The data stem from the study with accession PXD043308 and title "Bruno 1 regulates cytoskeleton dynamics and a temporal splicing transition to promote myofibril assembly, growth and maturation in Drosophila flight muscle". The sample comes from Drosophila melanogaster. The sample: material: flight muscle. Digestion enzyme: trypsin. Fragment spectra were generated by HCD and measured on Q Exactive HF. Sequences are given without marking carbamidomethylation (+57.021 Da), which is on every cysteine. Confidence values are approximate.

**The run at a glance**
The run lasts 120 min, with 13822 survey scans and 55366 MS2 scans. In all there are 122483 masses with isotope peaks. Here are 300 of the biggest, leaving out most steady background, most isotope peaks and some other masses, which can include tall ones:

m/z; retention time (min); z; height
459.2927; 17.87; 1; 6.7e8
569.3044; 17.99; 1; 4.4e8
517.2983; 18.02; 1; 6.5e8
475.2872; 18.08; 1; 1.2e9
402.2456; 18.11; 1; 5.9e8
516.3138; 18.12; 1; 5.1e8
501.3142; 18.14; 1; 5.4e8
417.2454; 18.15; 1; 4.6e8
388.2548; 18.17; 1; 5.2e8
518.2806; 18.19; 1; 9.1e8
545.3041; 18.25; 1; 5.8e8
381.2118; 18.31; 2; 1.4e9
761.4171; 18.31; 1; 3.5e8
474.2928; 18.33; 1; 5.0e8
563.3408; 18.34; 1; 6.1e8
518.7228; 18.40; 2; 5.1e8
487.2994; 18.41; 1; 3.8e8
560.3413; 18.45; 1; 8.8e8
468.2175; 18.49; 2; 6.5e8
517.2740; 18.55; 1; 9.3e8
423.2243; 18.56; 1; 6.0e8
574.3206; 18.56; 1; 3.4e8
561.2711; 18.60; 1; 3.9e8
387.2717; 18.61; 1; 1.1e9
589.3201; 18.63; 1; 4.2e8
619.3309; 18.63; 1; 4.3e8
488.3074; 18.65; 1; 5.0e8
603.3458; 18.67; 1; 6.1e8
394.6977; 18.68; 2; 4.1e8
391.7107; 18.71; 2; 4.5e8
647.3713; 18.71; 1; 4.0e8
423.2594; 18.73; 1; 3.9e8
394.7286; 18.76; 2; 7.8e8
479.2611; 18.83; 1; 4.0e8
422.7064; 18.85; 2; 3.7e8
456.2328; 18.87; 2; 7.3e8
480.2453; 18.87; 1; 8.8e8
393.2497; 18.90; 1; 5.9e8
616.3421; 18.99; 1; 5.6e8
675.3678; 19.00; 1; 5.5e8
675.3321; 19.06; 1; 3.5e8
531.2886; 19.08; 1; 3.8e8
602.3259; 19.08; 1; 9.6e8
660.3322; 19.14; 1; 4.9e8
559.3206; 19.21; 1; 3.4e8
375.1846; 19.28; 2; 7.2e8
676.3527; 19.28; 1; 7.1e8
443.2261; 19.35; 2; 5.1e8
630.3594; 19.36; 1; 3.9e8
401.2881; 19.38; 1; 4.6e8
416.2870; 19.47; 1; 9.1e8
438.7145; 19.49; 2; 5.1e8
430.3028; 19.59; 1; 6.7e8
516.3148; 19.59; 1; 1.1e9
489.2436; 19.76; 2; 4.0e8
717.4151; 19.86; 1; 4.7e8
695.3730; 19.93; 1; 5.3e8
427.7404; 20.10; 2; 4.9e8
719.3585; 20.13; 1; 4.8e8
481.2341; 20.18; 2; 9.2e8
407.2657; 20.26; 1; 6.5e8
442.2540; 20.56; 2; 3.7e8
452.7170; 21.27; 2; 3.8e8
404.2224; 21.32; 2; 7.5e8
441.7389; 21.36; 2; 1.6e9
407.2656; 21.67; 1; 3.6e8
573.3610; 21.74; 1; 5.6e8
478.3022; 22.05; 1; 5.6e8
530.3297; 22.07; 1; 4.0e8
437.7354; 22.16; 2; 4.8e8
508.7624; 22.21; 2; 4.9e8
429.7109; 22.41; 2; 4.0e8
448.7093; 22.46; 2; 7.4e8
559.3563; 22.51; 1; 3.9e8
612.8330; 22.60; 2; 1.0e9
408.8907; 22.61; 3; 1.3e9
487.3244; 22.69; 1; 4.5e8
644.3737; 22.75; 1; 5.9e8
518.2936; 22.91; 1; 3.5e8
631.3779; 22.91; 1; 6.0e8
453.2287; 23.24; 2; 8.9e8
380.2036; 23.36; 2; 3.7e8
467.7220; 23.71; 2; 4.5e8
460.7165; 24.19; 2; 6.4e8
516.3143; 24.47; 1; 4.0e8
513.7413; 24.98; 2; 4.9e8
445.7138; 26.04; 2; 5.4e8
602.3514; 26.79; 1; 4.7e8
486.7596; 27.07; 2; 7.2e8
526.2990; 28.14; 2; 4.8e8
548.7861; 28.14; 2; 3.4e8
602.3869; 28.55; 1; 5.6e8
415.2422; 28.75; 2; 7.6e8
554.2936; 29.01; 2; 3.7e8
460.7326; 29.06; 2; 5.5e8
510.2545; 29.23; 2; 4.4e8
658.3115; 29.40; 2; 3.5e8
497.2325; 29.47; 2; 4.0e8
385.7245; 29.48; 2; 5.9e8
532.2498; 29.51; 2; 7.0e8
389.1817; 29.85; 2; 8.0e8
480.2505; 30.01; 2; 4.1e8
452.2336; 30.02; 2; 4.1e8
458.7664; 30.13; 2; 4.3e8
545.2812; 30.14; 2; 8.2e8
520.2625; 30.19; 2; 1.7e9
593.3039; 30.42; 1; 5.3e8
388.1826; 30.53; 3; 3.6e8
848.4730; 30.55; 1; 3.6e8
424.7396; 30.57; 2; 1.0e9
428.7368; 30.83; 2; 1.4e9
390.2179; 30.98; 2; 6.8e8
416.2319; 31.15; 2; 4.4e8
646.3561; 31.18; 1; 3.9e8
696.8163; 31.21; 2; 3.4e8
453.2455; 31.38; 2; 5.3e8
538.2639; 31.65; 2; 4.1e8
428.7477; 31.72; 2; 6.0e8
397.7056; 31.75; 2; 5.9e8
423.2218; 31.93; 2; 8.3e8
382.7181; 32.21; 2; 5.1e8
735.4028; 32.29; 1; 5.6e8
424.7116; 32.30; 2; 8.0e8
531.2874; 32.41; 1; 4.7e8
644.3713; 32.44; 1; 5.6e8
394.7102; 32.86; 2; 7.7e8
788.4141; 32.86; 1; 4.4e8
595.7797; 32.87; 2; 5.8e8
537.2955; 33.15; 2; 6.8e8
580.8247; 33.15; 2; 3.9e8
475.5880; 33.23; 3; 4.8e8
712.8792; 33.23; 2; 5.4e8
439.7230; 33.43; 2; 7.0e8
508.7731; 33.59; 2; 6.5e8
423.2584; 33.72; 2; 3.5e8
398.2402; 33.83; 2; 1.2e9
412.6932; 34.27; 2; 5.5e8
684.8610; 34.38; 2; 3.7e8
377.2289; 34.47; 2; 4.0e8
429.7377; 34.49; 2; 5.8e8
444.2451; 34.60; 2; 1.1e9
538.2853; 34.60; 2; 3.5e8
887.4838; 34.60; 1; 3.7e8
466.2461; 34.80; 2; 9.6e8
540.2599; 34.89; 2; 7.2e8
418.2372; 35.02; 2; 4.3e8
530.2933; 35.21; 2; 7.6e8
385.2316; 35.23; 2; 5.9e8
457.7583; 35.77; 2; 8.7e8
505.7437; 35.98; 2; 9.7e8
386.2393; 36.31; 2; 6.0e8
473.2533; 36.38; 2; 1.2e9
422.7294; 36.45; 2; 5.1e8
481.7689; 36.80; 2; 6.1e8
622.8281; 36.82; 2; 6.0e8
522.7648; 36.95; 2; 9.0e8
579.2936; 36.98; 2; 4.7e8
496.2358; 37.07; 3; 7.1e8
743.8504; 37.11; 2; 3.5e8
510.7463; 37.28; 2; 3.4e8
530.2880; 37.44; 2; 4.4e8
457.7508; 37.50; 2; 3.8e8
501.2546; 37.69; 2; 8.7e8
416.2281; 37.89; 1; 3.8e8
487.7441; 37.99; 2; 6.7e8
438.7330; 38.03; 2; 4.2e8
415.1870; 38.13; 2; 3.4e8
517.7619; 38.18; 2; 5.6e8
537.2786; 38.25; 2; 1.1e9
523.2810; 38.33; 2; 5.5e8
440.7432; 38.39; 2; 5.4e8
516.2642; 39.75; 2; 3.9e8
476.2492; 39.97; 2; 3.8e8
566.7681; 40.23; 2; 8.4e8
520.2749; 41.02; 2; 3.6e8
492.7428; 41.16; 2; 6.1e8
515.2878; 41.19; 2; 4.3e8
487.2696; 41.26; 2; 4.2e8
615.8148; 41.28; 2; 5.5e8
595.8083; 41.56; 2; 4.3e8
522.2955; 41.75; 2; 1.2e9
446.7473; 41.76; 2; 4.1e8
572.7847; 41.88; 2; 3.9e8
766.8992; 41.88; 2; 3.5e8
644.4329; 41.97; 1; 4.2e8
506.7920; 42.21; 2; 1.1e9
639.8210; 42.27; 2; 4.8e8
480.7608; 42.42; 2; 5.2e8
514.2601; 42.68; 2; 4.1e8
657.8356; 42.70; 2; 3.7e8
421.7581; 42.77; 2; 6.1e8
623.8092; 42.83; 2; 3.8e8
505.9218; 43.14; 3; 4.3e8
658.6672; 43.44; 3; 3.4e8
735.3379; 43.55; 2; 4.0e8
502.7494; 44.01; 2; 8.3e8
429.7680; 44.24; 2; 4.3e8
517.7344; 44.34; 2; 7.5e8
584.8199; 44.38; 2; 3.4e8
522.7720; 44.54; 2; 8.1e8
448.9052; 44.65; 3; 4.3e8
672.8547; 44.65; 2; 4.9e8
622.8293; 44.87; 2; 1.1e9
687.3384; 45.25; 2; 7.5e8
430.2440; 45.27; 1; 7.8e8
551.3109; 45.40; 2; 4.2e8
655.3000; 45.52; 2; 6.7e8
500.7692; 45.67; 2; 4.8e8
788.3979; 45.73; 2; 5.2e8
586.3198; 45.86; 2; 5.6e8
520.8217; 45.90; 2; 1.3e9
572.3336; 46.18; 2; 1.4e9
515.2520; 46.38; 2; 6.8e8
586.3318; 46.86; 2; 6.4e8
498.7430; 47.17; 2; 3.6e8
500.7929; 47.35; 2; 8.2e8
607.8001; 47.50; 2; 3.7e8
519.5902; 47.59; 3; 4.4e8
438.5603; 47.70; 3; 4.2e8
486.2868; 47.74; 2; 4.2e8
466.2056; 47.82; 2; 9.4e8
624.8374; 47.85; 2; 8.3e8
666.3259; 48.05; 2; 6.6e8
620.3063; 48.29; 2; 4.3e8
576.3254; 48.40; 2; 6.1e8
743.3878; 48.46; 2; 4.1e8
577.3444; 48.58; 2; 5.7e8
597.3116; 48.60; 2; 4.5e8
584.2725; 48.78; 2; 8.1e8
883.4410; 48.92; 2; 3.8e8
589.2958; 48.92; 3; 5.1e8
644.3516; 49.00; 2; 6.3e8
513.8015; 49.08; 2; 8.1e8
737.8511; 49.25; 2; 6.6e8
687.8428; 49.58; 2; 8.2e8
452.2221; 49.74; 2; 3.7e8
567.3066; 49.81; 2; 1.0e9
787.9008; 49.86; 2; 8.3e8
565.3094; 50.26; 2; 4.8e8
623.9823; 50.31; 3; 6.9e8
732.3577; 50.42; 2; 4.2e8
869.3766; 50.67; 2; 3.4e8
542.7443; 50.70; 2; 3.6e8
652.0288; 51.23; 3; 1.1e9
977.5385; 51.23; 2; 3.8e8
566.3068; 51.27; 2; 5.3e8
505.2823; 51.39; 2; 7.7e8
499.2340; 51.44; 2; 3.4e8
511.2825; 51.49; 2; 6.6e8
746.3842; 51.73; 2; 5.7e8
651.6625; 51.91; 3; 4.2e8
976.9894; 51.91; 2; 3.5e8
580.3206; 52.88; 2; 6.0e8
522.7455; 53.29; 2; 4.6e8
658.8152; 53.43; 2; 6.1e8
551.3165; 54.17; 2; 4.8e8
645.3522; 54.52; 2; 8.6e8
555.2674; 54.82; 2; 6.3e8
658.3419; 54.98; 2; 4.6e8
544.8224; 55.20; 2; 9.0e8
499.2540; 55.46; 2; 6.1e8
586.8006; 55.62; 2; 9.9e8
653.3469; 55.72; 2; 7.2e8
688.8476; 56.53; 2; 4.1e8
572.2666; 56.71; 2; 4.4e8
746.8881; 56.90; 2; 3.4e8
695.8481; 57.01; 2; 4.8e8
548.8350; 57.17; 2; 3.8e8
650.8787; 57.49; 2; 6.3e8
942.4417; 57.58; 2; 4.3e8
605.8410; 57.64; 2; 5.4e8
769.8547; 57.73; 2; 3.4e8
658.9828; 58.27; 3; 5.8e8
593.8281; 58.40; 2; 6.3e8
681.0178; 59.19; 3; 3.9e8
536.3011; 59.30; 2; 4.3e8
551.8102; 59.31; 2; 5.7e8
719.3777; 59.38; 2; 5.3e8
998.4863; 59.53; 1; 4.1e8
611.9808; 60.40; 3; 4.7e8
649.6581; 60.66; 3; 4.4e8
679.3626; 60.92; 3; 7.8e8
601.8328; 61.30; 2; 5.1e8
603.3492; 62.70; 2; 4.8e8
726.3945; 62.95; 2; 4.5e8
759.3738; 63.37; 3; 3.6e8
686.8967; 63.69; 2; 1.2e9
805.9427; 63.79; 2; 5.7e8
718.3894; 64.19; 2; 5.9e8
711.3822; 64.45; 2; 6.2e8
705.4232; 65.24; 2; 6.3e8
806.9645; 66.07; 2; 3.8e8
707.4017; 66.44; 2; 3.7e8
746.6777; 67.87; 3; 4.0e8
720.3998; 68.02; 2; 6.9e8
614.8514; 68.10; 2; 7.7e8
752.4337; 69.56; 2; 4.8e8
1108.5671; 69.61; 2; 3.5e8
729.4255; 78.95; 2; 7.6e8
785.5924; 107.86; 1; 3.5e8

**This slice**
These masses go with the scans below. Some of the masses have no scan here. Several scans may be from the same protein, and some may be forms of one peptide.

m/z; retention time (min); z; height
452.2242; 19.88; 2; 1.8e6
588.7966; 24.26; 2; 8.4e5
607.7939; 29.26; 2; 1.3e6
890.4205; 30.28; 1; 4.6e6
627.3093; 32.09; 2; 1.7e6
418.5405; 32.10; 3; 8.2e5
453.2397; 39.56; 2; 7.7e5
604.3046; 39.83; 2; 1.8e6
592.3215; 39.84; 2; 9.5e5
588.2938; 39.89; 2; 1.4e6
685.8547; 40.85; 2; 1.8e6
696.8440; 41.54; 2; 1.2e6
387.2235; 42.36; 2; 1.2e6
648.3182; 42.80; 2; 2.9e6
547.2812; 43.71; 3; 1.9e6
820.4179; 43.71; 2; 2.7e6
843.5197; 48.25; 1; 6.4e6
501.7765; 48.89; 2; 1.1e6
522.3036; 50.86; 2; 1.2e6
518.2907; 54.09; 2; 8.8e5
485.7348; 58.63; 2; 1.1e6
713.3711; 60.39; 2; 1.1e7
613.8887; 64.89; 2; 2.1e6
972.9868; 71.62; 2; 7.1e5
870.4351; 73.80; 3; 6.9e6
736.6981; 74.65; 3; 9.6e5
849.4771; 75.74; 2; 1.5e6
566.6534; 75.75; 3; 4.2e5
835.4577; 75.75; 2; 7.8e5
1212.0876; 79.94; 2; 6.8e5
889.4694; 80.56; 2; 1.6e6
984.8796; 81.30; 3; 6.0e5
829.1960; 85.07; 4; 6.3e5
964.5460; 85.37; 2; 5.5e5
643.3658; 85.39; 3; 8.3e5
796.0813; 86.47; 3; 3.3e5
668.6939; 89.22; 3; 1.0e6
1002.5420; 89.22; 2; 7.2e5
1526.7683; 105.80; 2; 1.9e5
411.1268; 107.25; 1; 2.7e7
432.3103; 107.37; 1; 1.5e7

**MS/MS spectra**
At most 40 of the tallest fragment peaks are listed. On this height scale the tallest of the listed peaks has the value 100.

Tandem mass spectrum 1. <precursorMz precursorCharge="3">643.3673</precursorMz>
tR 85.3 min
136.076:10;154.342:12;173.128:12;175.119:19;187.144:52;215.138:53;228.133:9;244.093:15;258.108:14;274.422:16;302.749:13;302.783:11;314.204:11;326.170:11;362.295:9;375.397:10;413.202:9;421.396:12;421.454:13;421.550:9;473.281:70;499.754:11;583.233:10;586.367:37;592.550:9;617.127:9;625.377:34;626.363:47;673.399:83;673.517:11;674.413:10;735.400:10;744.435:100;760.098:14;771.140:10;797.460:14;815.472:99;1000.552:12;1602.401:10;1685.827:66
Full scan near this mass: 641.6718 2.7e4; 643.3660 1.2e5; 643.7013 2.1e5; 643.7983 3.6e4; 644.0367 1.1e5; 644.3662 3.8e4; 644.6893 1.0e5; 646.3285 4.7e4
Best match: TLVQTTIDQLAASLAQVR
Assignment confidence: 90%
Protein: Muscle-specific protein 300 kDa (Msp300, M9MRD1)
Ions assigned: 175.12 y1 | 187.14 a2 | 215.14 b2 | 228.13 VQ internal | 244.09 DQ internal | 314.20 b3 | 473.28 y4 | 586.37 y5 | 673.40 y6 | 735.40 y14-NH3++ | 744.44 y7 | 797.46 y8-H2O | 815.47 y8

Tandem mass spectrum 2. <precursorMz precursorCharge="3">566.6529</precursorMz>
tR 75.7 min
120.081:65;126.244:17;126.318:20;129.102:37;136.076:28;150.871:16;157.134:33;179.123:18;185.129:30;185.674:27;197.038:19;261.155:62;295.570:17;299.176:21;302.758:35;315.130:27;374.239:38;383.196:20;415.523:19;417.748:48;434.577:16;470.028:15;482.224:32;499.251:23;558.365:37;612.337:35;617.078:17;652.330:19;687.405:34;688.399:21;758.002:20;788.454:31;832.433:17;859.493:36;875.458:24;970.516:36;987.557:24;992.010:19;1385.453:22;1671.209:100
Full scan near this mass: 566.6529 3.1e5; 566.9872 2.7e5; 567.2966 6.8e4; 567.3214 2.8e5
Best match: LAIENAVQATEALLNK
Assignment confidence: 99%
Protein: Muscle-specific protein 300 kDa (Msp300, M9MRD1)
Ions assigned: 129.10 y1-H2O | 157.13 a2 | 185.13 b2 | 261.16 y2 | 315.13 ENA internal | 374.24 y3 | 558.37 y5 | 612.34 b6 | 687.41 y6 | 788.45 y7 | 859.49 y8 | 970.52 y9-NH3 | 987.56 y9

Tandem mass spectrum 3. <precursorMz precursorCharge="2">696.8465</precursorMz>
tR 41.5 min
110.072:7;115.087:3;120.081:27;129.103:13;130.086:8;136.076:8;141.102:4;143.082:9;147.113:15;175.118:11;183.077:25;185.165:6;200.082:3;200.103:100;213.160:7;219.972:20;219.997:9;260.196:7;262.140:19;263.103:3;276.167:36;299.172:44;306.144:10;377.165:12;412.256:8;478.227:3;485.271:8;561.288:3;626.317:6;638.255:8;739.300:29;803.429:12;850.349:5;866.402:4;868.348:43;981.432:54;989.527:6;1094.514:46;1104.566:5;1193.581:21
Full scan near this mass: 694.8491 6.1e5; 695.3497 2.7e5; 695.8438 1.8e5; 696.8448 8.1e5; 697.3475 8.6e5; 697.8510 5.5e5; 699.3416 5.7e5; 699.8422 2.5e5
Best match: AQVLLETCSDTR
Assignment confidence: 99%
Protein: Muscle-specific protein 300 kDa (Msp300, M9MRD1)
Ions assigned: 175.12 y1 | 183.08 b2-NH3 | 185.17 VL-CO internal | 200.10 b2 | 213.16 VL internal | 276.17 y2 | 299.17 b3 | 412.26 b4 | 478.23 y4 | 638.26 y5 | 739.30 y6 | 868.35 y7 | 981.43 y8 | 1094.51 y9 | 1193.58 y10

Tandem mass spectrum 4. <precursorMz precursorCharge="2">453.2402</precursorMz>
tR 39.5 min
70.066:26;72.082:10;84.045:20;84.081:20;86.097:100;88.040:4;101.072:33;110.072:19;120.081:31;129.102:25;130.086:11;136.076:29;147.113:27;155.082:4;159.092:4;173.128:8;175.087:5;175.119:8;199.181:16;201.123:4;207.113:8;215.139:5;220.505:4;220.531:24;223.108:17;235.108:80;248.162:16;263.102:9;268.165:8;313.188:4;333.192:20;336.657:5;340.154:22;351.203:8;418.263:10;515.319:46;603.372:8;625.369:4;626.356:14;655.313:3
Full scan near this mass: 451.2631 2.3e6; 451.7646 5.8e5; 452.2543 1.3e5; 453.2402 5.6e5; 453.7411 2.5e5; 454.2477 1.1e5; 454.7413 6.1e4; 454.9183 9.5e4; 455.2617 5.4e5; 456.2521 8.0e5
Best match: DFQPGLTK
Assignment confidence: 99%
Protein: Muscle-specific protein 300 kDa (Msp300, M9MRD1)
Ions assigned: 70.07 immonium P | 84.05 immonium Q-NH3 | 84.08 immonium K-NH3 | 86.10 immonium L/I | 88.04 a1 | 101.07 immonium Q | 120.08 immonium F | 129.10 y1-H2O | 130.09 y1-NH3 | 147.11 y1 | 155.08 PG internal | 201.12 y4-NH3++ | 215.14 LT internal | 235.11 a2 | 248.16 y2 | 263.10 b2 | 268.17 PGL internal | 313.19 y6-H2O++ | 418.26 y4 | 515.32 y5 | 625.37 y6-H2O | 626.36 y6-NH3

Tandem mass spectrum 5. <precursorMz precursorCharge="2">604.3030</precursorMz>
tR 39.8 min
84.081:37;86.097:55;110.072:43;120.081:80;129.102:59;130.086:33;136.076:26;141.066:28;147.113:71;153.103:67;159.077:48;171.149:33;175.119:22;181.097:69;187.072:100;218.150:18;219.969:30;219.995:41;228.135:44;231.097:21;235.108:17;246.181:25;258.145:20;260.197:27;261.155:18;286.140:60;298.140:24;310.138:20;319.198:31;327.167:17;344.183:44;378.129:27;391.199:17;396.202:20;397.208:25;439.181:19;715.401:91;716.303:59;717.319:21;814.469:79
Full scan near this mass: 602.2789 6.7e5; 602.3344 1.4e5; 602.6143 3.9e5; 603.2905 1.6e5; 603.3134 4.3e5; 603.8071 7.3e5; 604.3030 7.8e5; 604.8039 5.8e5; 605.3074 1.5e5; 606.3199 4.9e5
Best match: FDDLQTQVNK
Assignment confidence: 50%
Runners-up: something else (confidence 50%)
Protein: Muscle-specific protein 300 kDa (Msp300, M9MRD1), if the peptide is right
Ions assigned: 84.08 immonium K-NH3 | 86.10 immonium L/I | 120.08 immonium F | 129.10 y1-H2O | 130.09 y1-NH3 | 147.11 y1 | 235.11 a2 | 261.16 y2 | 378.13 b3

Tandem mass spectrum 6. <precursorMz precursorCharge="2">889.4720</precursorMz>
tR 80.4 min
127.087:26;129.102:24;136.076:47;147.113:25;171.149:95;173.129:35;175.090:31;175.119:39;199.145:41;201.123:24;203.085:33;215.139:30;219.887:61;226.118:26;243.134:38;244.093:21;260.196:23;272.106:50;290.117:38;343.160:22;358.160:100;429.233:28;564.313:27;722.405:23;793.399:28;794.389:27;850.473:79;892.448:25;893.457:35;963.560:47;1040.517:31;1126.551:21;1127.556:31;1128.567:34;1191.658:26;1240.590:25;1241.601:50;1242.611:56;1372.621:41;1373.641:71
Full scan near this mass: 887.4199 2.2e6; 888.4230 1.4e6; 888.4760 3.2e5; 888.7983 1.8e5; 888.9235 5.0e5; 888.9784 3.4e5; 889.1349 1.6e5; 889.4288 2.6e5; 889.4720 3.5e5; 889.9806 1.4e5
Best match: IEDVQ[Deamidated]DLLGAYEGILK as its M+1 isotope
Assignment confidence: 55%
Runners-up: IEDVQDLLGAYEGILK as its M+2 isotope (confidence 35%)
Either deamidation, or the instrument picked a heavier isotope.
Protein: Muscle-specific protein 300 kDa (Msp300, M9MRD1)
Ions assigned (best match): 129.10 y1-H2O | 136.08 immonium Y | 147.11 y1 | 215.14 a2 | 243.13 b2 | 260.20 y2 | 358.16 b3 | 722.41 y6 | 850.47 y8 | 1191.66 y11

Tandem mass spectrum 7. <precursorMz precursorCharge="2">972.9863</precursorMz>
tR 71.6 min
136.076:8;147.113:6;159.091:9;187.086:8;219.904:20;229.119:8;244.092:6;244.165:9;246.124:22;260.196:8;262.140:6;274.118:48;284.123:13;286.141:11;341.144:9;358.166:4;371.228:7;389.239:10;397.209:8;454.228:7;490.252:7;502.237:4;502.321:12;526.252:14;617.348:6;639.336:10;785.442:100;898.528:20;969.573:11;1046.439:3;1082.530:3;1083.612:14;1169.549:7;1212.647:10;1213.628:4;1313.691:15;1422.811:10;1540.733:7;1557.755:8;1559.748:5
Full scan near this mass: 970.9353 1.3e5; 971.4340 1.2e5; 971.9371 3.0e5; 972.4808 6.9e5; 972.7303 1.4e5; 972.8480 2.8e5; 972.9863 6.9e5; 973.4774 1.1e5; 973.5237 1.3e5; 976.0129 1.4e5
Best match: SWLDETENALPADIELK as its M+1 isotope
Assignment confidence: 99%
Protein: Muscle-specific protein 300 kDa (Msp300, M9MRD1)
Ions assigned: 147.11 y1 | 159.09 immonium W | 229.12 LD internal | 244.09 EN internal | 246.12 a2 | 260.20 y2 | 274.12 b2 | 284.12 PAD internal | 371.23 y3-H2O | 389.24 y3 | 397.21 LPAD internal | 502.32 y4 | 526.25 PADIE internal | 617.35 y5 | 639.34 PADIEL internal | 785.44 y7 | 898.53 y8 | 969.57 y9 | 1046.44 b9 | 1083.61 y10 | 1212.65 y11 | 1313.69 y12 | 1540.73 y14-NH3 | 1557.76 y14

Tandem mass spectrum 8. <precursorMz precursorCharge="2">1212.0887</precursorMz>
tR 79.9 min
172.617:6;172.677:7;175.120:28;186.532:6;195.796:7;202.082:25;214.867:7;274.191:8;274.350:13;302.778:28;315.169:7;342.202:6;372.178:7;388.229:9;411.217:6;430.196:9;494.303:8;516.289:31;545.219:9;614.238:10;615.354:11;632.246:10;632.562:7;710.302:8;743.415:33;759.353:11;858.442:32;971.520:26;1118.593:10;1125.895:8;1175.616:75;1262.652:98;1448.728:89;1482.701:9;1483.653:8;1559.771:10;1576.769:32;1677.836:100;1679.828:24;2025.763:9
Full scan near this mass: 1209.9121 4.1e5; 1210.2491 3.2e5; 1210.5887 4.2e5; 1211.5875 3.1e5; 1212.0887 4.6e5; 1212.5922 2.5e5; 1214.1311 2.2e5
Best match: SNLDDSITQWSGFLDQVQNVR as its M+1 isotope
Assignment confidence: 99%
Protein: Muscle-specific protein 300 kDa (Msp300, M9MRD1)
Ions assigned: 175.12 y1 | 202.08 b2 | 274.19 y2 | 315.17 b3 | 388.23 y3 | 430.20 b4 | 516.29 y4 | 545.22 b5 | 614.24 b6-H2O | 615.35 y5 | 632.25 b6 | 743.42 y6 | 858.44 y7 | 971.52 y8 | 1118.59 y9 | 1175.62 y10 | 1262.65 y11 | 1448.73 y12 | 1559.77 y13-NH3 | 1576.77 y13 | 1677.84 y14

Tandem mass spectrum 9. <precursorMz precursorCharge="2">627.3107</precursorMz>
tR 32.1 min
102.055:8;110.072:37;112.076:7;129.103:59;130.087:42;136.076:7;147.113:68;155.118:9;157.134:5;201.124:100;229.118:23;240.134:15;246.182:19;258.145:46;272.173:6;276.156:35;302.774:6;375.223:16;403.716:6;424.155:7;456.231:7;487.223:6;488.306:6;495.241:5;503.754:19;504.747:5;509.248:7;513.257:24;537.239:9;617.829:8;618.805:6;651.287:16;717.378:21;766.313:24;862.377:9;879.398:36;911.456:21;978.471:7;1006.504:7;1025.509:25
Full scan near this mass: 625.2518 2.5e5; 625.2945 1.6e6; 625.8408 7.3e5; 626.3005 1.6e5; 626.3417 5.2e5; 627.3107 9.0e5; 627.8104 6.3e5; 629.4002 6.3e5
Best match: DINGHNDIVEK
Assignment confidence: 99%
Protein: Muscle-specific protein 300 kDa (Msp300, M9MRD1)
Ions assigned: 102.06 immonium E | 110.07 immonium H | 129.10 y1-H2O | 130.09 y1-NH3 | 147.11 y1 | 201.12 a2 | 229.12 b2 | 258.15 y2-H2O | 276.16 y2 | 375.22 y3 | 424.16 GHND internal | 456.23 y8++ | 488.31 y4 | 504.75 y9-NH3++ | 509.25 a5 | 513.26 y9++ | 537.24 b5 | 618.81 precursor-NH3++ | 651.29 b6 | 717.38 y6 | 766.31 b7 | 862.38 b8-NH3 | 879.40 b8 | 911.46 y8 | 978.47 b9 | 1025.51 y9

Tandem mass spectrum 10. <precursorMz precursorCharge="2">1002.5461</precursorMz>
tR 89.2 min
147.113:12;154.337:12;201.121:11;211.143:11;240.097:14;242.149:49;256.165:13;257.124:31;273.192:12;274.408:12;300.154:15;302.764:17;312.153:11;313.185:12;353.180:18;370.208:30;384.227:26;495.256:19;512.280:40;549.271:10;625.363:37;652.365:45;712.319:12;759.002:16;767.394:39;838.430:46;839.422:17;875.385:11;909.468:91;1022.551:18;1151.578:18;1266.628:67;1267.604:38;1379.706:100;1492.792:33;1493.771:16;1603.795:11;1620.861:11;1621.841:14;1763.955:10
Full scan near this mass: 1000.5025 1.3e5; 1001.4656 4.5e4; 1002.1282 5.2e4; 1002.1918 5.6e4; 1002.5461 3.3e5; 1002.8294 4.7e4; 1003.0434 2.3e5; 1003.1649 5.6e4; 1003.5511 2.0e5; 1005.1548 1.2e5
Best match: AALQQILDEIAADYQTLK
Assignment confidence: 90%
Protein: Muscle-specific protein 300 kDa (Msp300, M9MRD1)
Ions assigned: 147.11 y1 | 242.15 LQ internal | 256.17 b3 | 257.12 QQ internal | 313.19 ALQ internal | 370.21 LQQ internal | 384.23 b4 | 495.26 b5-NH3 | 512.28 b5 | 625.36 b6 | 652.37 y5 | 767.39 y6 | 838.43 y7 | 909.47 y8 | 1022.55 y9 | 1151.58 y10 | 1266.63 y11 | 1379.71 y12 | 1492.79 y13 | 1603.80 y14-NH3 | 1620.86 y14

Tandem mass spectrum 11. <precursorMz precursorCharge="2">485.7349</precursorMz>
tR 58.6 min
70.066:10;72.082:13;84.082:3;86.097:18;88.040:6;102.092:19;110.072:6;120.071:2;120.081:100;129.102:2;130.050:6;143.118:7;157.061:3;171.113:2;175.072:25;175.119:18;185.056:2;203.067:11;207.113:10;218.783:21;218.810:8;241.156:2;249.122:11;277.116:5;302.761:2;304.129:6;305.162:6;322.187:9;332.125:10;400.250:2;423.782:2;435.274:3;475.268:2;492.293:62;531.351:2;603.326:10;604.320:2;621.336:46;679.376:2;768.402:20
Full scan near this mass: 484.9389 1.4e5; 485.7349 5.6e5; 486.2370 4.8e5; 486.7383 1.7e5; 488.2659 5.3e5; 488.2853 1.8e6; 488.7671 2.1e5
Best match: DSFEGLFR
Assignment confidence: 99%
Protein: Muscle-specific protein 300 kDa (Msp300, M9MRD1)
Ions assigned: 86.10 immonium L/I | 88.04 a1 | 120.08 immonium F | 143.12 GL-CO internal | 171.11 GL internal | 175.07 a2 | 175.12 y1 | 185.06 b2-H2O | 203.07 b2 | 305.16 y2-NH3 | 322.19 y2 | 332.13 b3-H2O | 435.27 y3 | 475.27 y4-NH3 | 492.29 y4 | 603.33 y5-H2O | 621.34 y5 | 768.40 y6

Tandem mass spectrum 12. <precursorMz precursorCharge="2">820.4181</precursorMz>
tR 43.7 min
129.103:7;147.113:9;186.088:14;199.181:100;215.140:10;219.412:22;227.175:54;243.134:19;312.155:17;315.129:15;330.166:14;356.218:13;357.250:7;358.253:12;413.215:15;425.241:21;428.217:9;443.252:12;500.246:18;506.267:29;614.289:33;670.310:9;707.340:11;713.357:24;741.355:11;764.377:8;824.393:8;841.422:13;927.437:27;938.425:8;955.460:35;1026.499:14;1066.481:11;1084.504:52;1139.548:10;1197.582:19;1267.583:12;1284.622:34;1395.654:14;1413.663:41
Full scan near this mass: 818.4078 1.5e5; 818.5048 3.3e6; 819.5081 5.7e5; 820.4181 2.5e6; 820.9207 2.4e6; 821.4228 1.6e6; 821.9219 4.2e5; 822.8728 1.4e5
Best match: IIESLENQVNSHEK
Assignment confidence: 99%
Protein: Muscle-specific protein 300 kDa (Msp300, M9MRD1)
Ions assigned: 129.10 y1-H2O | 147.11 y1 | 199.18 a2 | 215.14 IE-CO internal | 227.18 b2 | 243.13 IE internal | 312.16 IES-H2O internal | 330.17 IES internal | 356.22 b3 | 413.22 y3 | 425.24 b4-H2O | 443.25 b4 | 500.25 y4 | 614.29 y5 | 707.34 y12++ | 713.36 y6 | 824.39 y7-NH3 | 841.42 y7 | 938.43 y8-NH3 | 955.46 y8 | 1084.50 y9 | 1197.58 y10 | 1267.58 y11-NH3 | 1284.62 y11 | 1395.65 y12-H2O | 1413.66 y12

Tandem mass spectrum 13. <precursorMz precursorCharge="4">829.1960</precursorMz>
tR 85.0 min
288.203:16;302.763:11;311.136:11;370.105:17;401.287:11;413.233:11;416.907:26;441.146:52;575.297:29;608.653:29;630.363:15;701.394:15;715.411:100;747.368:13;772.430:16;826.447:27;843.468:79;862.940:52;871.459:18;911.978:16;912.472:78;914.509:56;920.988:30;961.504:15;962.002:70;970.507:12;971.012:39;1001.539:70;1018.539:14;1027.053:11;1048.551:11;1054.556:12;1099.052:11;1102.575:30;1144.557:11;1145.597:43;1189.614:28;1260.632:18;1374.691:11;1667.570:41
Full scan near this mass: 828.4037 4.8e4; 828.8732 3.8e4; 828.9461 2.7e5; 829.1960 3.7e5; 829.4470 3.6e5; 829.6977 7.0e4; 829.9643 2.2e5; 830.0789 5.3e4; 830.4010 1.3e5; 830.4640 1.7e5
Best match: QAQGELLVEHLVHTGEVVLASTSAQGQEIIR as its M+1 isotope
Assignment confidence: 90%
Protein: Muscle-specific protein 300 kDa (Msp300, M9MRD1)
Ions assigned: 288.20 y2 | 311.14 b3-NH3 | 401.29 y3 | 413.23 y7-H2O++ | 715.41 y6 | 826.45 y7-NH3 | 843.47 y7 | 862.94 b16-NH3++ | 871.46 b16++ | 911.98 b17-H2O++ | 912.47 b17-NH3++ | 914.51 y8 | 920.99 b17++ | 961.50 b18-H2O++ | 962.00 b18-NH3++ | 970.51 b18++ | 971.01 b18++ 13C | 1001.54 y9 | 1018.54 b19-NH3++ | 1027.05 b19++ | 1102.58 y10 | 1189.61 y11 | 1260.63 y12

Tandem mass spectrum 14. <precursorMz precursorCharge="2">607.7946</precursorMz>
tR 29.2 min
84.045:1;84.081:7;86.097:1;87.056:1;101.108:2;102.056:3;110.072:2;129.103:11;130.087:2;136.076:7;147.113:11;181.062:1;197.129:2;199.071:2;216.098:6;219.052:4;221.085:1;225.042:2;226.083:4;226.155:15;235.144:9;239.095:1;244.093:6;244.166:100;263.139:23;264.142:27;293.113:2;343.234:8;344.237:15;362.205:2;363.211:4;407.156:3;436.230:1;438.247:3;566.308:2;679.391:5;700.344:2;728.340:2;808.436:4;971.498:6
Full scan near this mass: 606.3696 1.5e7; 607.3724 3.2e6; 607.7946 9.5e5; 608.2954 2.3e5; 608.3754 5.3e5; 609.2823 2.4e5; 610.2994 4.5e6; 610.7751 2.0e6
Best match: NEYELQGHPK
Assignment confidence: 99%
Protein: Muscle-specific protein 300 kDa (Msp300, M9MRD1)
Ions assigned: 84.05 immonium E-H2O | 84.08 immonium K-NH3 | 86.10 immonium L/I | 87.06 a1 | 101.11 immonium K | 102.06 immonium E | 110.07 immonium H | 129.10 y1-H2O | 130.09 y1-NH3 | 136.08 immonium Y | 147.11 y1 | 216.10 a2 | 226.08 b2-H2O | 226.16 y2-H2O | 244.09 b2 | 244.17 y2 | 293.11 EY internal | 407.16 b3 | 436.23 LQGH internal | 438.25 y4 | 566.31 y5 | 679.39 y6 | 808.44 y7 | 971.50 y8

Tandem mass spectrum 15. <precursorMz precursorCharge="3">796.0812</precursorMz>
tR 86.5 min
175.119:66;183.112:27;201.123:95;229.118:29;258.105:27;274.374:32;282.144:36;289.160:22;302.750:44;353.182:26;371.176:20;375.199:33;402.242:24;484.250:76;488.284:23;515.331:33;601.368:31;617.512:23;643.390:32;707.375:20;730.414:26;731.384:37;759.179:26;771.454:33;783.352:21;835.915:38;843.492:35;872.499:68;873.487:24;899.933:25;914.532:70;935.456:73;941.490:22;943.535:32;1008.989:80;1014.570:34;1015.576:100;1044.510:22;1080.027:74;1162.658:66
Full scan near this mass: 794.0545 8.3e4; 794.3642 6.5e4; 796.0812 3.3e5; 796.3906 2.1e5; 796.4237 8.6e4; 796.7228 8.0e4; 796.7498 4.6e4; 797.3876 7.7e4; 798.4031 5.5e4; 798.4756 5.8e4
Best match: QNQLPSDIAQEFTALELLAER
Assignment confidence: 99%
Protein: Muscle-specific protein 300 kDa (Msp300, M9MRD1)
Ions assigned: 175.12 y1 | 375.20 y3 | 484.25 b4 | 488.28 y4 | 601.37 y5 | 730.41 y6 | 783.35 b7 | 843.49 y7 | 914.53 y8 | 1015.58 y9 | 1162.66 y10

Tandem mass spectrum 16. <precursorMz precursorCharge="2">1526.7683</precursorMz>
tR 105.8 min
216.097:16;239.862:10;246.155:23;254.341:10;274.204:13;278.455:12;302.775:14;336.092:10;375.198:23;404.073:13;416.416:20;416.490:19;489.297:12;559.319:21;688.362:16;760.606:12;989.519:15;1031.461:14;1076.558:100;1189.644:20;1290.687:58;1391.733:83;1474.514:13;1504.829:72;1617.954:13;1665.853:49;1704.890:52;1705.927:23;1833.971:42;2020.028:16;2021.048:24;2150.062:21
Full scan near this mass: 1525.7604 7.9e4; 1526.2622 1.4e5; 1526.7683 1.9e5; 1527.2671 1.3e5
Best match: SQIDTTQQEWESLLTTISSTIEAIEAR as its M+2 isotope
Assignment confidence: 99%
Protein: Muscle-specific protein 300 kDa (Msp300, M9MRD1)
Ions assigned: 216.10 b2 | 246.16 y2 | 375.20 y3 | 559.32 y5 | 688.36 y6 | 989.52 y9 | 1031.46 b9 | 1076.56 y10 | 1189.64 y11 | 1290.69 y12 | 1391.73 y13 | 1504.83 y14 | 1833.97 y17

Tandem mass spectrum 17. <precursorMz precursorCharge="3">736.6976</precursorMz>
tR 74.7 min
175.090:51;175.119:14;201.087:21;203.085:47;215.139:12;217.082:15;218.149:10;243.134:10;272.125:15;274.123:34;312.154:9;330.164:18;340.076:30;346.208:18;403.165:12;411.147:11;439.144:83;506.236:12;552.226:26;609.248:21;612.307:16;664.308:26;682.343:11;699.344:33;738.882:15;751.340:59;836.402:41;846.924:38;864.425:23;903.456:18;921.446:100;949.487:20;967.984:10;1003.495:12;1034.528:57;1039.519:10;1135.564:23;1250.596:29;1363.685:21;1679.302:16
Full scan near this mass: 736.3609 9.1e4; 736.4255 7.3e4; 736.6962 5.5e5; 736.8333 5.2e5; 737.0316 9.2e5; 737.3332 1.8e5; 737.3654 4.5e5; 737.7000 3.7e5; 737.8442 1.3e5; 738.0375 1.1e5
Best match: MAAELSEILDWLHSHEGAAK
Assignment confidence: 99%
Protein: Muscle-specific protein 300 kDa (Msp300, M9MRD1)
Ions assigned: 175.09 a2 | 201.09 AE internal | 203.09 b2 | 215.14 EL-CO internal | 217.08 SE internal | 218.15 y2 | 243.13 EL internal | 272.13 AAE internal | 274.12 b3 | 312.15 ELS-H2O internal | 330.16 ELS internal | 346.21 y4 | 403.17 b4 | 612.31 y6 | 682.34 y12++ | 699.34 y7 | 738.88 y13++ | 836.40 y8 | 846.92 y15++ | 903.46 y16++ | 949.49 y9 | 967.98 y17++ | 1003.50 y18++ | 1135.56 y10 | 1250.60 y11 | 1363.69 y12

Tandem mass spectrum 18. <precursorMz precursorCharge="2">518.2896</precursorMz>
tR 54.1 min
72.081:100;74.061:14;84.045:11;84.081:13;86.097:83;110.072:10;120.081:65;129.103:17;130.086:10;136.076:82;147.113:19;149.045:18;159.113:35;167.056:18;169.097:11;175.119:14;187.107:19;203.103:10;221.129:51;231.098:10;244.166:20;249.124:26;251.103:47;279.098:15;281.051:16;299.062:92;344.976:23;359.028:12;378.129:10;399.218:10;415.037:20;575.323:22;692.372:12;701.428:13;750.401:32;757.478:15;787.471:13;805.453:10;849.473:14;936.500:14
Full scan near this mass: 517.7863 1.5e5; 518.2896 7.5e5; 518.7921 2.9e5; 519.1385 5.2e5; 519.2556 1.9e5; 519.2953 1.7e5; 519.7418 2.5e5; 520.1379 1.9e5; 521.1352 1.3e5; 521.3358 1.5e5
Best match: unassigned

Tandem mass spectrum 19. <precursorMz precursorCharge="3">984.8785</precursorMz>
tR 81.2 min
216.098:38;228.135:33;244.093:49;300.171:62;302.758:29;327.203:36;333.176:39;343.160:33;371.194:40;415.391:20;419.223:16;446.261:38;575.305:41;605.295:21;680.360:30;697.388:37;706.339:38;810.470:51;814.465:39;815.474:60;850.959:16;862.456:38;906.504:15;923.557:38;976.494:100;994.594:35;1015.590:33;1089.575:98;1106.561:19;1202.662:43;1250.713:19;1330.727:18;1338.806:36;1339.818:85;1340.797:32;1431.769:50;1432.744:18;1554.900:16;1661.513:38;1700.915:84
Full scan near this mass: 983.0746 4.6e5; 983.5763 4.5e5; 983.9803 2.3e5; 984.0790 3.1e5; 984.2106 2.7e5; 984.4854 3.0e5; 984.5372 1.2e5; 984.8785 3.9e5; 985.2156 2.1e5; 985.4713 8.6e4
Best match: QVVIQELLAQQPTATQLLNSTVELGEK as its M+2 isotope
Assignment confidence: 95%
Protein: Muscle-specific protein 300 kDa (Msp300, M9MRD1)
Ions assigned: 228.14 b2 | 327.20 b3 | 333.18 y3 | 371.19 IQE internal | 446.26 y4 | 575.31 y5 | 680.36 b6-NH3 | 697.39 b6 | 810.47 b7 | 850.96 y16++ | 862.46 y8 | 923.56 b8 | 976.49 y9 | 994.59 b9 | 1089.58 y10 | 1202.66 y11 | 1250.71 b11 | 1330.73 y12 | 1431.77 y13 | 1700.92 y16

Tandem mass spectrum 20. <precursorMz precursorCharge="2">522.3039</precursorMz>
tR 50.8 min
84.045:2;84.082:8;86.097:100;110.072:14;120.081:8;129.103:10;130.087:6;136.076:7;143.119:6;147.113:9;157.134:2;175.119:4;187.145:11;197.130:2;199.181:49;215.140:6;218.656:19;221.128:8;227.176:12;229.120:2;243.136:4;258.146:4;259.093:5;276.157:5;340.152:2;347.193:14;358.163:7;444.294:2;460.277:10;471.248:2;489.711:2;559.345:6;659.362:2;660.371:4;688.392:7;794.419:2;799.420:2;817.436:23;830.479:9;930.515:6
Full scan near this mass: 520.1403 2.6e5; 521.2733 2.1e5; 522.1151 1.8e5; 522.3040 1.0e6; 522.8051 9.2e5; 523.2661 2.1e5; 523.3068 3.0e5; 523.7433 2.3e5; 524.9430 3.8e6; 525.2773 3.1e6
Best match: LLEEVLAEK
Assignment confidence: 99%
Protein: Muscle-specific protein 300 kDa (Msp300, M9MRD1)
Ions assigned: 84.05 immonium E-H2O | 84.08 immonium K-NH3 | 86.10 immonium L/I | 129.10 y1-H2O | 130.09 y1-NH3 | 147.11 y1 | 199.18 a2 | 215.14 LE-CO internal | 227.18 b2 | 229.12 EV internal | 243.14 LE internal | 258.15 y2-H2O | 259.09 EE internal | 276.16 y2 | 340.15 EEV-H2O internal | 347.19 y3 | 358.16 EEV internal | 460.28 y4 | 471.25 LEEV internal | 559.35 y5 | 688.39 y6 | 799.42 y7-H2O | 817.44 y7 | 930.52 y8

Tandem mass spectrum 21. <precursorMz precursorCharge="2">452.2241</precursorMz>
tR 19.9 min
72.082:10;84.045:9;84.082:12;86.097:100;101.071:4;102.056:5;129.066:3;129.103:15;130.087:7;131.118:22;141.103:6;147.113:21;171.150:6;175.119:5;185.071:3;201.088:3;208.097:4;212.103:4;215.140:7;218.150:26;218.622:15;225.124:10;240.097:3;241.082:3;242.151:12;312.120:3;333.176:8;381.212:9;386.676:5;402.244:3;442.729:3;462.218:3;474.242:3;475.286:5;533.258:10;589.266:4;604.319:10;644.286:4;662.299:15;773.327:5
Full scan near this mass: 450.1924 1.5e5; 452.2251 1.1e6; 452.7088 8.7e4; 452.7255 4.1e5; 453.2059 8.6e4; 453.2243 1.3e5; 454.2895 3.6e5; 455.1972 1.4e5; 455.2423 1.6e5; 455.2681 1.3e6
Best match: LQEAEDAK
Assignment confidence: 99%
Protein: Muscle-specific protein 300 kDa (Msp300, M9MRD1)
Ions assigned: 84.05 immonium E-H2O | 84.08 immonium K-NH3 | 86.10 immonium L/I | 101.07 immonium Q | 102.06 immonium E | 129.10 y1-H2O | 130.09 y1-NH3 | 147.11 y1 | 201.09 EA internal | 218.15 y2 | 225.12 b2-NH3 | 242.15 b2 | 333.18 y3 | 386.68 y7-H2O++ | 462.22 y4 | 533.26 y5 | 644.29 y6-H2O | 662.30 y6 | 773.33 y7-NH3

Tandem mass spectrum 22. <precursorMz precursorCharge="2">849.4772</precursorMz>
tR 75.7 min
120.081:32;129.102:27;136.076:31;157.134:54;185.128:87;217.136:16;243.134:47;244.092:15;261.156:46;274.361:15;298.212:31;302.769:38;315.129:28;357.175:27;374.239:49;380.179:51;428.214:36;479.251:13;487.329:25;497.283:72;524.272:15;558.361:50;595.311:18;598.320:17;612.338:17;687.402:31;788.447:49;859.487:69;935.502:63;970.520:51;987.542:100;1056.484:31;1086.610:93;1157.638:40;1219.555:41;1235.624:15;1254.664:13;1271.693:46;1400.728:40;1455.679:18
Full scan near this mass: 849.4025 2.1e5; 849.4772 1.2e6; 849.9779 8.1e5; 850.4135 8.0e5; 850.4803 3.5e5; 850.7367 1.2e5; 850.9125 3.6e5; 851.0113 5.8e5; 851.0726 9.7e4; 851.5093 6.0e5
The same neutral mass as scan 2, in a different charge state and at about the same time. Recurring here: scan 2's b6, y2, y3, y5, y6, y7, y8 and y9.
Best match: LAIENAVQATEALLNK
Assignment confidence: 99%
Protein: Muscle-specific protein 300 kDa (Msp300, M9MRD1)
Ions assigned: 129.10 y1-H2O | 157.13 a2 | 185.13 b2 | 243.13 IE internal | 244.09 EN internal | 261.16 y2 | 298.21 b3 | 315.13 ENA internal | 357.18 IEN internal | 374.24 y3 | 428.21 AIEN internal | 487.33 y4 | 524.27 b5-NH3 | 558.36 y5 | 595.31 b6-NH3 | 612.34 b6 | 687.40 y6 | 788.45 y7 | 859.49 y8 | 970.52 y9-NH3 | 987.54 y9 | 1086.61 y10 | 1157.64 y11 | 1254.66 y12-NH3 | 1271.69 y12 | 1400.73 y13

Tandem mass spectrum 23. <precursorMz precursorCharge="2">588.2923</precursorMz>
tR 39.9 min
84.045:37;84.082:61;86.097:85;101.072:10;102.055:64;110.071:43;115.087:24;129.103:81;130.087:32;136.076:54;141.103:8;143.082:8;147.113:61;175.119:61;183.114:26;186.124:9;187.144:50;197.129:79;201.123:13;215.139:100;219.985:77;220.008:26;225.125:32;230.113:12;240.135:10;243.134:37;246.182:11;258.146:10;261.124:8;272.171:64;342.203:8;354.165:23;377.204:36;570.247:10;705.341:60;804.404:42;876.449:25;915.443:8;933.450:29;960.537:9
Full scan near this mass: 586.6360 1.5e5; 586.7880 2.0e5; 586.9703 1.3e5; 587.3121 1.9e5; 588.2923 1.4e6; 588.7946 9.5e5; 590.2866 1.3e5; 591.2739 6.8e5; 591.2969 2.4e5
Best match: ELEVDNVTEK
Assignment confidence: 95%
Protein: Muscle-specific protein 300 kDa (Msp300, M9MRD1)
Ions assigned: 84.05 immonium E-H2O | 84.08 immonium K-NH3 | 86.10 immonium L/I | 102.06 a1 | 129.10 y1-H2O | 130.09 y1-NH3 | 147.11 y1 | 183.11 VT-H2O internal | 201.12 VT internal | 215.14 a2 | 225.13 b2-H2O | 243.13 b2 | 258.15 y2-H2O | 342.20 LEV internal | 354.17 b3-H2O | 377.20 y3 | 705.34 y6 | 804.40 y7 | 915.44 y8-H2O | 933.45 y8

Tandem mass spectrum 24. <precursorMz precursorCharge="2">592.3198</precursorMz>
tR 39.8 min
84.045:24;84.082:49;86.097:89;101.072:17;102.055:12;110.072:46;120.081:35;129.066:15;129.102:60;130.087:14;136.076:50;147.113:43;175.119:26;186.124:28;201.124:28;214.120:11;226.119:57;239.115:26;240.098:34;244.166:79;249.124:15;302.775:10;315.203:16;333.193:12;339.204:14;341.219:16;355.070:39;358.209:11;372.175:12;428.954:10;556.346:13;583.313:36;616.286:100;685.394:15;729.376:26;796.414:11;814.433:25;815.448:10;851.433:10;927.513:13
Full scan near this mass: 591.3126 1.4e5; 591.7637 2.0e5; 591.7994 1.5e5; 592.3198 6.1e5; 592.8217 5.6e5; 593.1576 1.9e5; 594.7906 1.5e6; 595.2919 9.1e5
Best match: QQIEELQAPK
Assignment confidence: 99%
Protein: Muscle-specific protein 300 kDa (Msp300, M9MRD1)
Ions assigned: 84.05 immonium E-H2O | 84.08 immonium K-NH3 | 86.10 immonium L/I | 101.07 a1 | 102.06 immonium E | 129.10 y1-H2O | 130.09 y1-NH3 | 147.11 y1 | 239.12 b2-H2O | 240.10 b2-NH3 | 244.17 y2 | 315.20 y3 | 372.18 IEE internal | 556.35 y5 | 583.31 precursor-H2O++ | 685.39 y6 | 796.41 y7-H2O | 814.43 y7 | 851.43 b7-H2O | 927.51 y8

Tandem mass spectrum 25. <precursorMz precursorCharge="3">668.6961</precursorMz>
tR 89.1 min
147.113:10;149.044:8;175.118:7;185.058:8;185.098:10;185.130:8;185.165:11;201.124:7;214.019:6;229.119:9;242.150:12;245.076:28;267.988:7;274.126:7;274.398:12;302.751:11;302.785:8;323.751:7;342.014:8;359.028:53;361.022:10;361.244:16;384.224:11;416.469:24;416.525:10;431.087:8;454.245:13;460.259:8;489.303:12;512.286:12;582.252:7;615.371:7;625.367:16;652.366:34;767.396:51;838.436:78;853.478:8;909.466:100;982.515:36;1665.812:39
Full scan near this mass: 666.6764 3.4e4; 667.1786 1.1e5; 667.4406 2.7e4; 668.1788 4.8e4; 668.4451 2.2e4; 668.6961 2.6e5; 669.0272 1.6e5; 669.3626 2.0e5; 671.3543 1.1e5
Same neutral mass as scan 10, at another charge and at about the same time. Shared peaks include scan 10's b4, b5, b6, y1, y5, y6, y7 and y8.
Best match: AALQQILDEIAADYQTLK
Assignment confidence: 99%
Protein: Muscle-specific protein 300 kDa (Msp300, M9MRD1)
Ions assigned: 147.11 y1 | 185.13 AL internal | 201.12 LD-CO internal | 229.12 LD internal | 242.15 LQ internal | 245.08 DE internal | 361.24 y3 | 384.22 b4 | 489.30 y4 | 512.29 b5 | 625.37 b6 | 652.37 y5 | 767.40 y6 | 838.44 y7 | 853.48 b8 | 909.47 y8 | 982.52 b9

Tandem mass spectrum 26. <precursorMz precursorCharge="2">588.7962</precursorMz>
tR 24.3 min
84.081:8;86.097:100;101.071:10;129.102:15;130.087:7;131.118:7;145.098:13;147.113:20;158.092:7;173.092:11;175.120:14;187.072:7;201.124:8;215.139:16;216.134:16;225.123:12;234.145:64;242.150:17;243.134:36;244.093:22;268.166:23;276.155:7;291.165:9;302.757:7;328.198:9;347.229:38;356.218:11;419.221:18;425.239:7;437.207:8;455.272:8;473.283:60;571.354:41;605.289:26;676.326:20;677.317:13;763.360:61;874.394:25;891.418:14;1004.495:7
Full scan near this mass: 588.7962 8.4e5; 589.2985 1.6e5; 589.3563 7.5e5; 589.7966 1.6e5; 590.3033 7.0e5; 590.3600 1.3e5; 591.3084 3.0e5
Best match: ATIQSAGEGAGSK
Assignment confidence: 99%
Protein: Muscle-specific protein 300 kDa (Msp300, M9MRD1)
Ions assigned: 84.08 immonium K-NH3 | 86.10 immonium L/I | 101.07 immonium Q | 129.10 y1-H2O | 130.09 y1-NH3 | 145.10 a2 | 147.11 y1 | 173.09 b2 | 187.07 GE internal | 215.14 TI internal | 216.13 y2-H2O | 234.15 y2 | 242.15 IQ internal | 244.09 GEG internal | 268.17 b3-H2O | 291.17 y3 | 419.22 y5 | 437.21 y10-H2O++ | 605.29 y7 | 676.33 y8 | 763.36 y9 | 874.39 y10-NH3 | 891.42 y10 | 1004.50 y11

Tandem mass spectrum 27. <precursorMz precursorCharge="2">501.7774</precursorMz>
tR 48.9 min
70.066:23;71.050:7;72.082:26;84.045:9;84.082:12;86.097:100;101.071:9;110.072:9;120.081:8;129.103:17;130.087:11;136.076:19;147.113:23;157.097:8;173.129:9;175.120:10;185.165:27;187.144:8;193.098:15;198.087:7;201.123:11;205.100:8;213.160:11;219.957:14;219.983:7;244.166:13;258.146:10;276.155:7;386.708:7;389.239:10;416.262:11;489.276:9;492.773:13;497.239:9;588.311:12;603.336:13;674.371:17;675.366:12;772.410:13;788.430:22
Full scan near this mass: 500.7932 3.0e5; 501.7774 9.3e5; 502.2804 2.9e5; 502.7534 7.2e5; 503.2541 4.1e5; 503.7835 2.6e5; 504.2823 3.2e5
Best match: QSLADVLEK
Assignment confidence: 99%
Protein: Muscle-specific protein 300 kDa (Msp300, M9MRD1)
Ions assigned: 72.08 immonium V | 84.05 immonium E-H2O | 84.08 immonium K-NH3 | 86.10 immonium L/I | 101.07 a1 | 129.10 y1-H2O | 130.09 y1-NH3 | 147.11 y1 | 173.13 SL-CO internal | 185.17 VL-CO internal | 198.09 b2-H2O | 201.12 SL internal | 213.16 VL internal | 258.15 y2-H2O | 276.16 y2 | 389.24 y3 | 492.77 precursor-H2O++ | 497.24 b5-H2O | 603.34 y5 | 674.37 y6

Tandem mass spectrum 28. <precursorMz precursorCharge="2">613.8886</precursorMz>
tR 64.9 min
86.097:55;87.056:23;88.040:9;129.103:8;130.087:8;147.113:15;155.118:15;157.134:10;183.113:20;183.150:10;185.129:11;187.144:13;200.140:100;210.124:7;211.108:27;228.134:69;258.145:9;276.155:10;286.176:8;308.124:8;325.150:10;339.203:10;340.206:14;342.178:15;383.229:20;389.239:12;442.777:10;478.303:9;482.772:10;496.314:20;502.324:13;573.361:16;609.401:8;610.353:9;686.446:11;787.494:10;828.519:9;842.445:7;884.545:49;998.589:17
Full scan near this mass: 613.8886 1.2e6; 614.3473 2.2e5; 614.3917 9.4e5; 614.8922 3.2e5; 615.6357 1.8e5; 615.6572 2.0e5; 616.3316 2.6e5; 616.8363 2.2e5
Best match: LATIQDVILLK
Assignment confidence: 90%
Protein: Muscle-specific protein 300 kDa (Msp300, M9MRD1)
Ions assigned: 86.10 immonium L/I | 88.04 immonium D | 129.10 y1-H2O | 130.09 y1-NH3 | 147.11 y1 | 157.13 a2 | 185.13 b2 | 286.18 b3 | 828.52 y7

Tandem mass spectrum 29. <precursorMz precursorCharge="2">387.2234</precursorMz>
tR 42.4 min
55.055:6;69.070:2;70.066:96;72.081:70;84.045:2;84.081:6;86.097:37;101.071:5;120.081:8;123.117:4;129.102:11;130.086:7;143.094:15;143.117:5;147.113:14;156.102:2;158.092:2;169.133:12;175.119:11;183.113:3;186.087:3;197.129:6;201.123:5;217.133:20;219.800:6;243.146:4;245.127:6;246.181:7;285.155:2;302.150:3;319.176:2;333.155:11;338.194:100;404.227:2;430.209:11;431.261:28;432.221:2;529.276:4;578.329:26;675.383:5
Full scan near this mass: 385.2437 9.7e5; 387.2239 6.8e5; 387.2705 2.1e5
Best match: IDVDALK
Assignment confidence: 50%
Runners-up: something else (confidence 50%)
Protein: Muscle-specific protein 300 kDa (Msp300, M9MRD1), if the peptide is right
Ions assigned: 72.08 immonium V | 84.08 immonium K-NH3 | 86.10 immonium L/I | 129.10 y1-H2O | 130.09 y1-NH3 | 147.11 y1 | 201.12 a2

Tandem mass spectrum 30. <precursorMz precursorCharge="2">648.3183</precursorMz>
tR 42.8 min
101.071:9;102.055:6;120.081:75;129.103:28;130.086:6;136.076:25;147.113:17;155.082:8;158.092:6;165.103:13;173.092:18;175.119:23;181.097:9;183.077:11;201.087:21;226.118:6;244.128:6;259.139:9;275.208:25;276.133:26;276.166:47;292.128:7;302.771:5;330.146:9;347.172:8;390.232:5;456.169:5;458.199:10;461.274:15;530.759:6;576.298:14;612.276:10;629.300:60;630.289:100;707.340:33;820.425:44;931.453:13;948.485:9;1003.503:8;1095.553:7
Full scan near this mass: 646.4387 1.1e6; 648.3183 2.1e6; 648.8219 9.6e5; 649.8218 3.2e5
Best match: YQTNLDDLNAK as its M+1 isotope
Assignment confidence: 35%
Runners-up: something else (confidence 65%)
Protein: Muscle-specific protein 300 kDa (Msp300, M9MRD1), if the peptide is right
Ions assigned: 101.07 immonium Q | 129.10 y1-H2O | 130.09 y1-NH3 | 136.08 immonium Y | 147.11 y1 | 292.13 b2 | 1003.50 y9

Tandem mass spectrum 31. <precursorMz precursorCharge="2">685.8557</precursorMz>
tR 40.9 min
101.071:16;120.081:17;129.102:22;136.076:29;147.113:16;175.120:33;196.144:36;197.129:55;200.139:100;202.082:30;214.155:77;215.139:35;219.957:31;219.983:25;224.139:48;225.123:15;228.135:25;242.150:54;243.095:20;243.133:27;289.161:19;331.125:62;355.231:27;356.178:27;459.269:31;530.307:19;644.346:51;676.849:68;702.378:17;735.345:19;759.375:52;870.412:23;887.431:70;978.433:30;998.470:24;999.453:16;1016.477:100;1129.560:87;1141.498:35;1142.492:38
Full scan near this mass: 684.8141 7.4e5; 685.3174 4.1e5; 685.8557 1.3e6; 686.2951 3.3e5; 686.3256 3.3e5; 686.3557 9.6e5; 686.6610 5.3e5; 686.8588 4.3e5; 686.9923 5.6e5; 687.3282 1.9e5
Best match: QLIEQDNAGLNR
Assignment confidence: 99%
Protein: Muscle-specific protein 300 kDa (Msp300, M9MRD1)
Ions assigned: 101.07 a1 | 175.12 y1 | 200.14 LN-CO internal | 214.16 a2 | 215.14 IE-CO internal | 224.14 b2-H2O | 225.12 b2-NH3 | 228.14 LN internal | 242.15 b2 | 243.13 IE internal | 289.16 y2 | 355.23 b3 | 459.27 y4 | 530.31 y5 | 644.35 y6 | 676.85 precursor-H2O++ | 759.38 y7 | 870.41 y8-NH3 | 887.43 y8 | 998.47 y9-H2O | 999.45 y9-NH3 | 1016.48 y9 | 1129.56 y10

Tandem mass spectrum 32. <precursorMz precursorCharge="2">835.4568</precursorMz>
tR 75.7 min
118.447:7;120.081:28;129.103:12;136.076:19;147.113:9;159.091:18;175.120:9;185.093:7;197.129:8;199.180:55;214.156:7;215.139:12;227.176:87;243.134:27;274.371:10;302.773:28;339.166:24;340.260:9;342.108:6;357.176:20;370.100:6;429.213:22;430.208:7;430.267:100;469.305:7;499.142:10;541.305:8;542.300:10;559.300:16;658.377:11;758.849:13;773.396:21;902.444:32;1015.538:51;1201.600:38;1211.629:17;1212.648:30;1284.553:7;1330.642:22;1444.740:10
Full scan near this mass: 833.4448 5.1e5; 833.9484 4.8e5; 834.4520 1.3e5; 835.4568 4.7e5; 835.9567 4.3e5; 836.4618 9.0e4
Best match: ILIEWLEDVEPSVK
Assignment confidence: 99%
Protein: Muscle-specific protein 300 kDa (Msp300, M9MRD1)
Ions assigned: 129.10 y1-H2O | 147.11 y1 | 159.09 immonium W | 185.09 PS internal | 199.18 a2 | 215.14 IE-CO internal | 227.18 b2 | 243.13 IE internal | 340.26 b3 | 429.21 IEW internal | 430.27 y4 | 469.31 b4 | 541.31 y5-H2O | 542.30 LIEW internal | 559.30 y5 | 658.38 y6 | 773.40 y7 | 902.44 y8 | 1015.54 y9 | 1201.60 y10 | 1330.64 y11

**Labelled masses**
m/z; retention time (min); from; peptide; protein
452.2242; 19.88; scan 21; LQEAEDAK; Msp300
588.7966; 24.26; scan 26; ATIQSAGEGAGSK; Msp300
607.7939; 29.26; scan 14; NEYELQGHPK; Msp300
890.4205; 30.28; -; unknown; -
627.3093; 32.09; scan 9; DINGHNDIVEK; Msp300
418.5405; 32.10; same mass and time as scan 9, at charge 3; DINGHNDIVEK; Msp300
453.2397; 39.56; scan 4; DFQPGLTK; Msp300
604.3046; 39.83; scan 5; FDDLQTQVNK (uncertain); Msp300, if the peptide is right
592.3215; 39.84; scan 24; QQIEELQAPK; Msp300
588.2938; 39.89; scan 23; ELEVDNVTEK; Msp300
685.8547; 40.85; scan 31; QLIEQDNAGLNR; Msp300
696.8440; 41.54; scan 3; AQVLLETCSDTR; Msp300
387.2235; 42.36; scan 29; IDVDALK (only a guess); Msp300, if the peptide is right
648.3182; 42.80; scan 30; YQTNLDDLNAK as its M+1 isotope (only a guess); Msp300, if the peptide is right
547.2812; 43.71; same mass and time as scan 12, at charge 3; IIESLENQVNSHEK; Msp300
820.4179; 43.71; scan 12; IIESLENQVNSHEK; Msp300
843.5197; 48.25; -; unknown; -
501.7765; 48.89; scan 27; QSLADVLEK; Msp300
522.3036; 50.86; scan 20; LLEEVLAEK; Msp300
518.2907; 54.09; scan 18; unknown; -
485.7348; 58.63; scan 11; DSFEGLFR; Msp300
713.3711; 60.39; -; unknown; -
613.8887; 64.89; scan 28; LATIQDVILLK; Msp300
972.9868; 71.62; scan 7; SWLDETENALPADIELK as its M+1 isotope; Msp300
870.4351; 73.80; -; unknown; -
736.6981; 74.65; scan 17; MAAELSEILDWLHSHEGAAK; Msp300
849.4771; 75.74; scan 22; LAIENAVQATEALLNK; Msp300
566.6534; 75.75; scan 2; LAIENAVQATEALLNK; Msp300
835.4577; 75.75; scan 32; ILIEWLEDVEPSVK; Msp300
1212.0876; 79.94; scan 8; SNLDDSITQWSGFLDQVQNVR as its M+1 isotope; Msp300
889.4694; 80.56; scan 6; IEDVQ[Deamidated]DLLGAYEGILK as its M+1 isotope (uncertain); Msp300
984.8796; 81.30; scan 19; QVVIQELLAQQPTATQLLNSTVELGEK as its M+2 isotope; Msp300
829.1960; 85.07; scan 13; QAQGELLVEHLVHTGEVVLASTSAQGQEIIR as its M+1 isotope; Msp300
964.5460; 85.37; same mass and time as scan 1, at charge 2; TLVQTTIDQLAASLAQVR; Msp300
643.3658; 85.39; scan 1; TLVQTTIDQLAASLAQVR; Msp300
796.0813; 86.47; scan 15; QNQLPSDIAQEFTALELLAER; Msp300
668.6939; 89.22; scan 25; AALQQILDEIAADYQTLK; Msp300
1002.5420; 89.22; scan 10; AALQQILDEIAADYQTLK; Msp300
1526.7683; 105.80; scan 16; SQIDTTQQEWESLLTTISSTIEAIEAR as its M+2 isotope; Msp300
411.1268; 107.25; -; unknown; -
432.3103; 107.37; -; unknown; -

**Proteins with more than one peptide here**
- Scans 1, 2, 3, 4, 6, 7, 8, 9, 10, 11, 12, 13, 14, 15, 16, 17, 19, 20, 21, 22, 23, 24, 25, 26, 27, 28, 31 and 32: 26 peptides of Muscle-specific protein 300 kDa (Msp300, M9MRD1). These scans cover residues 4539-4565, 4620-4636, 4791-4817, 4872-4881, 4963-4973, 5025-5045, 5173-5219, 5227-5234, 5376-5388, 5748-5759, 5910-5923, 5948-5958, 5973-5980, 5991-6004, 6152-6160, 6861-6870, 6941-6950, 6977-6985, 7111-7128, 7285-7300, 7457-7476, 7738-7749, 7951-7971, 8060-8077 and 8171-8178 of its 12345 residues. Scans 5, 29 and 30 may belong here too.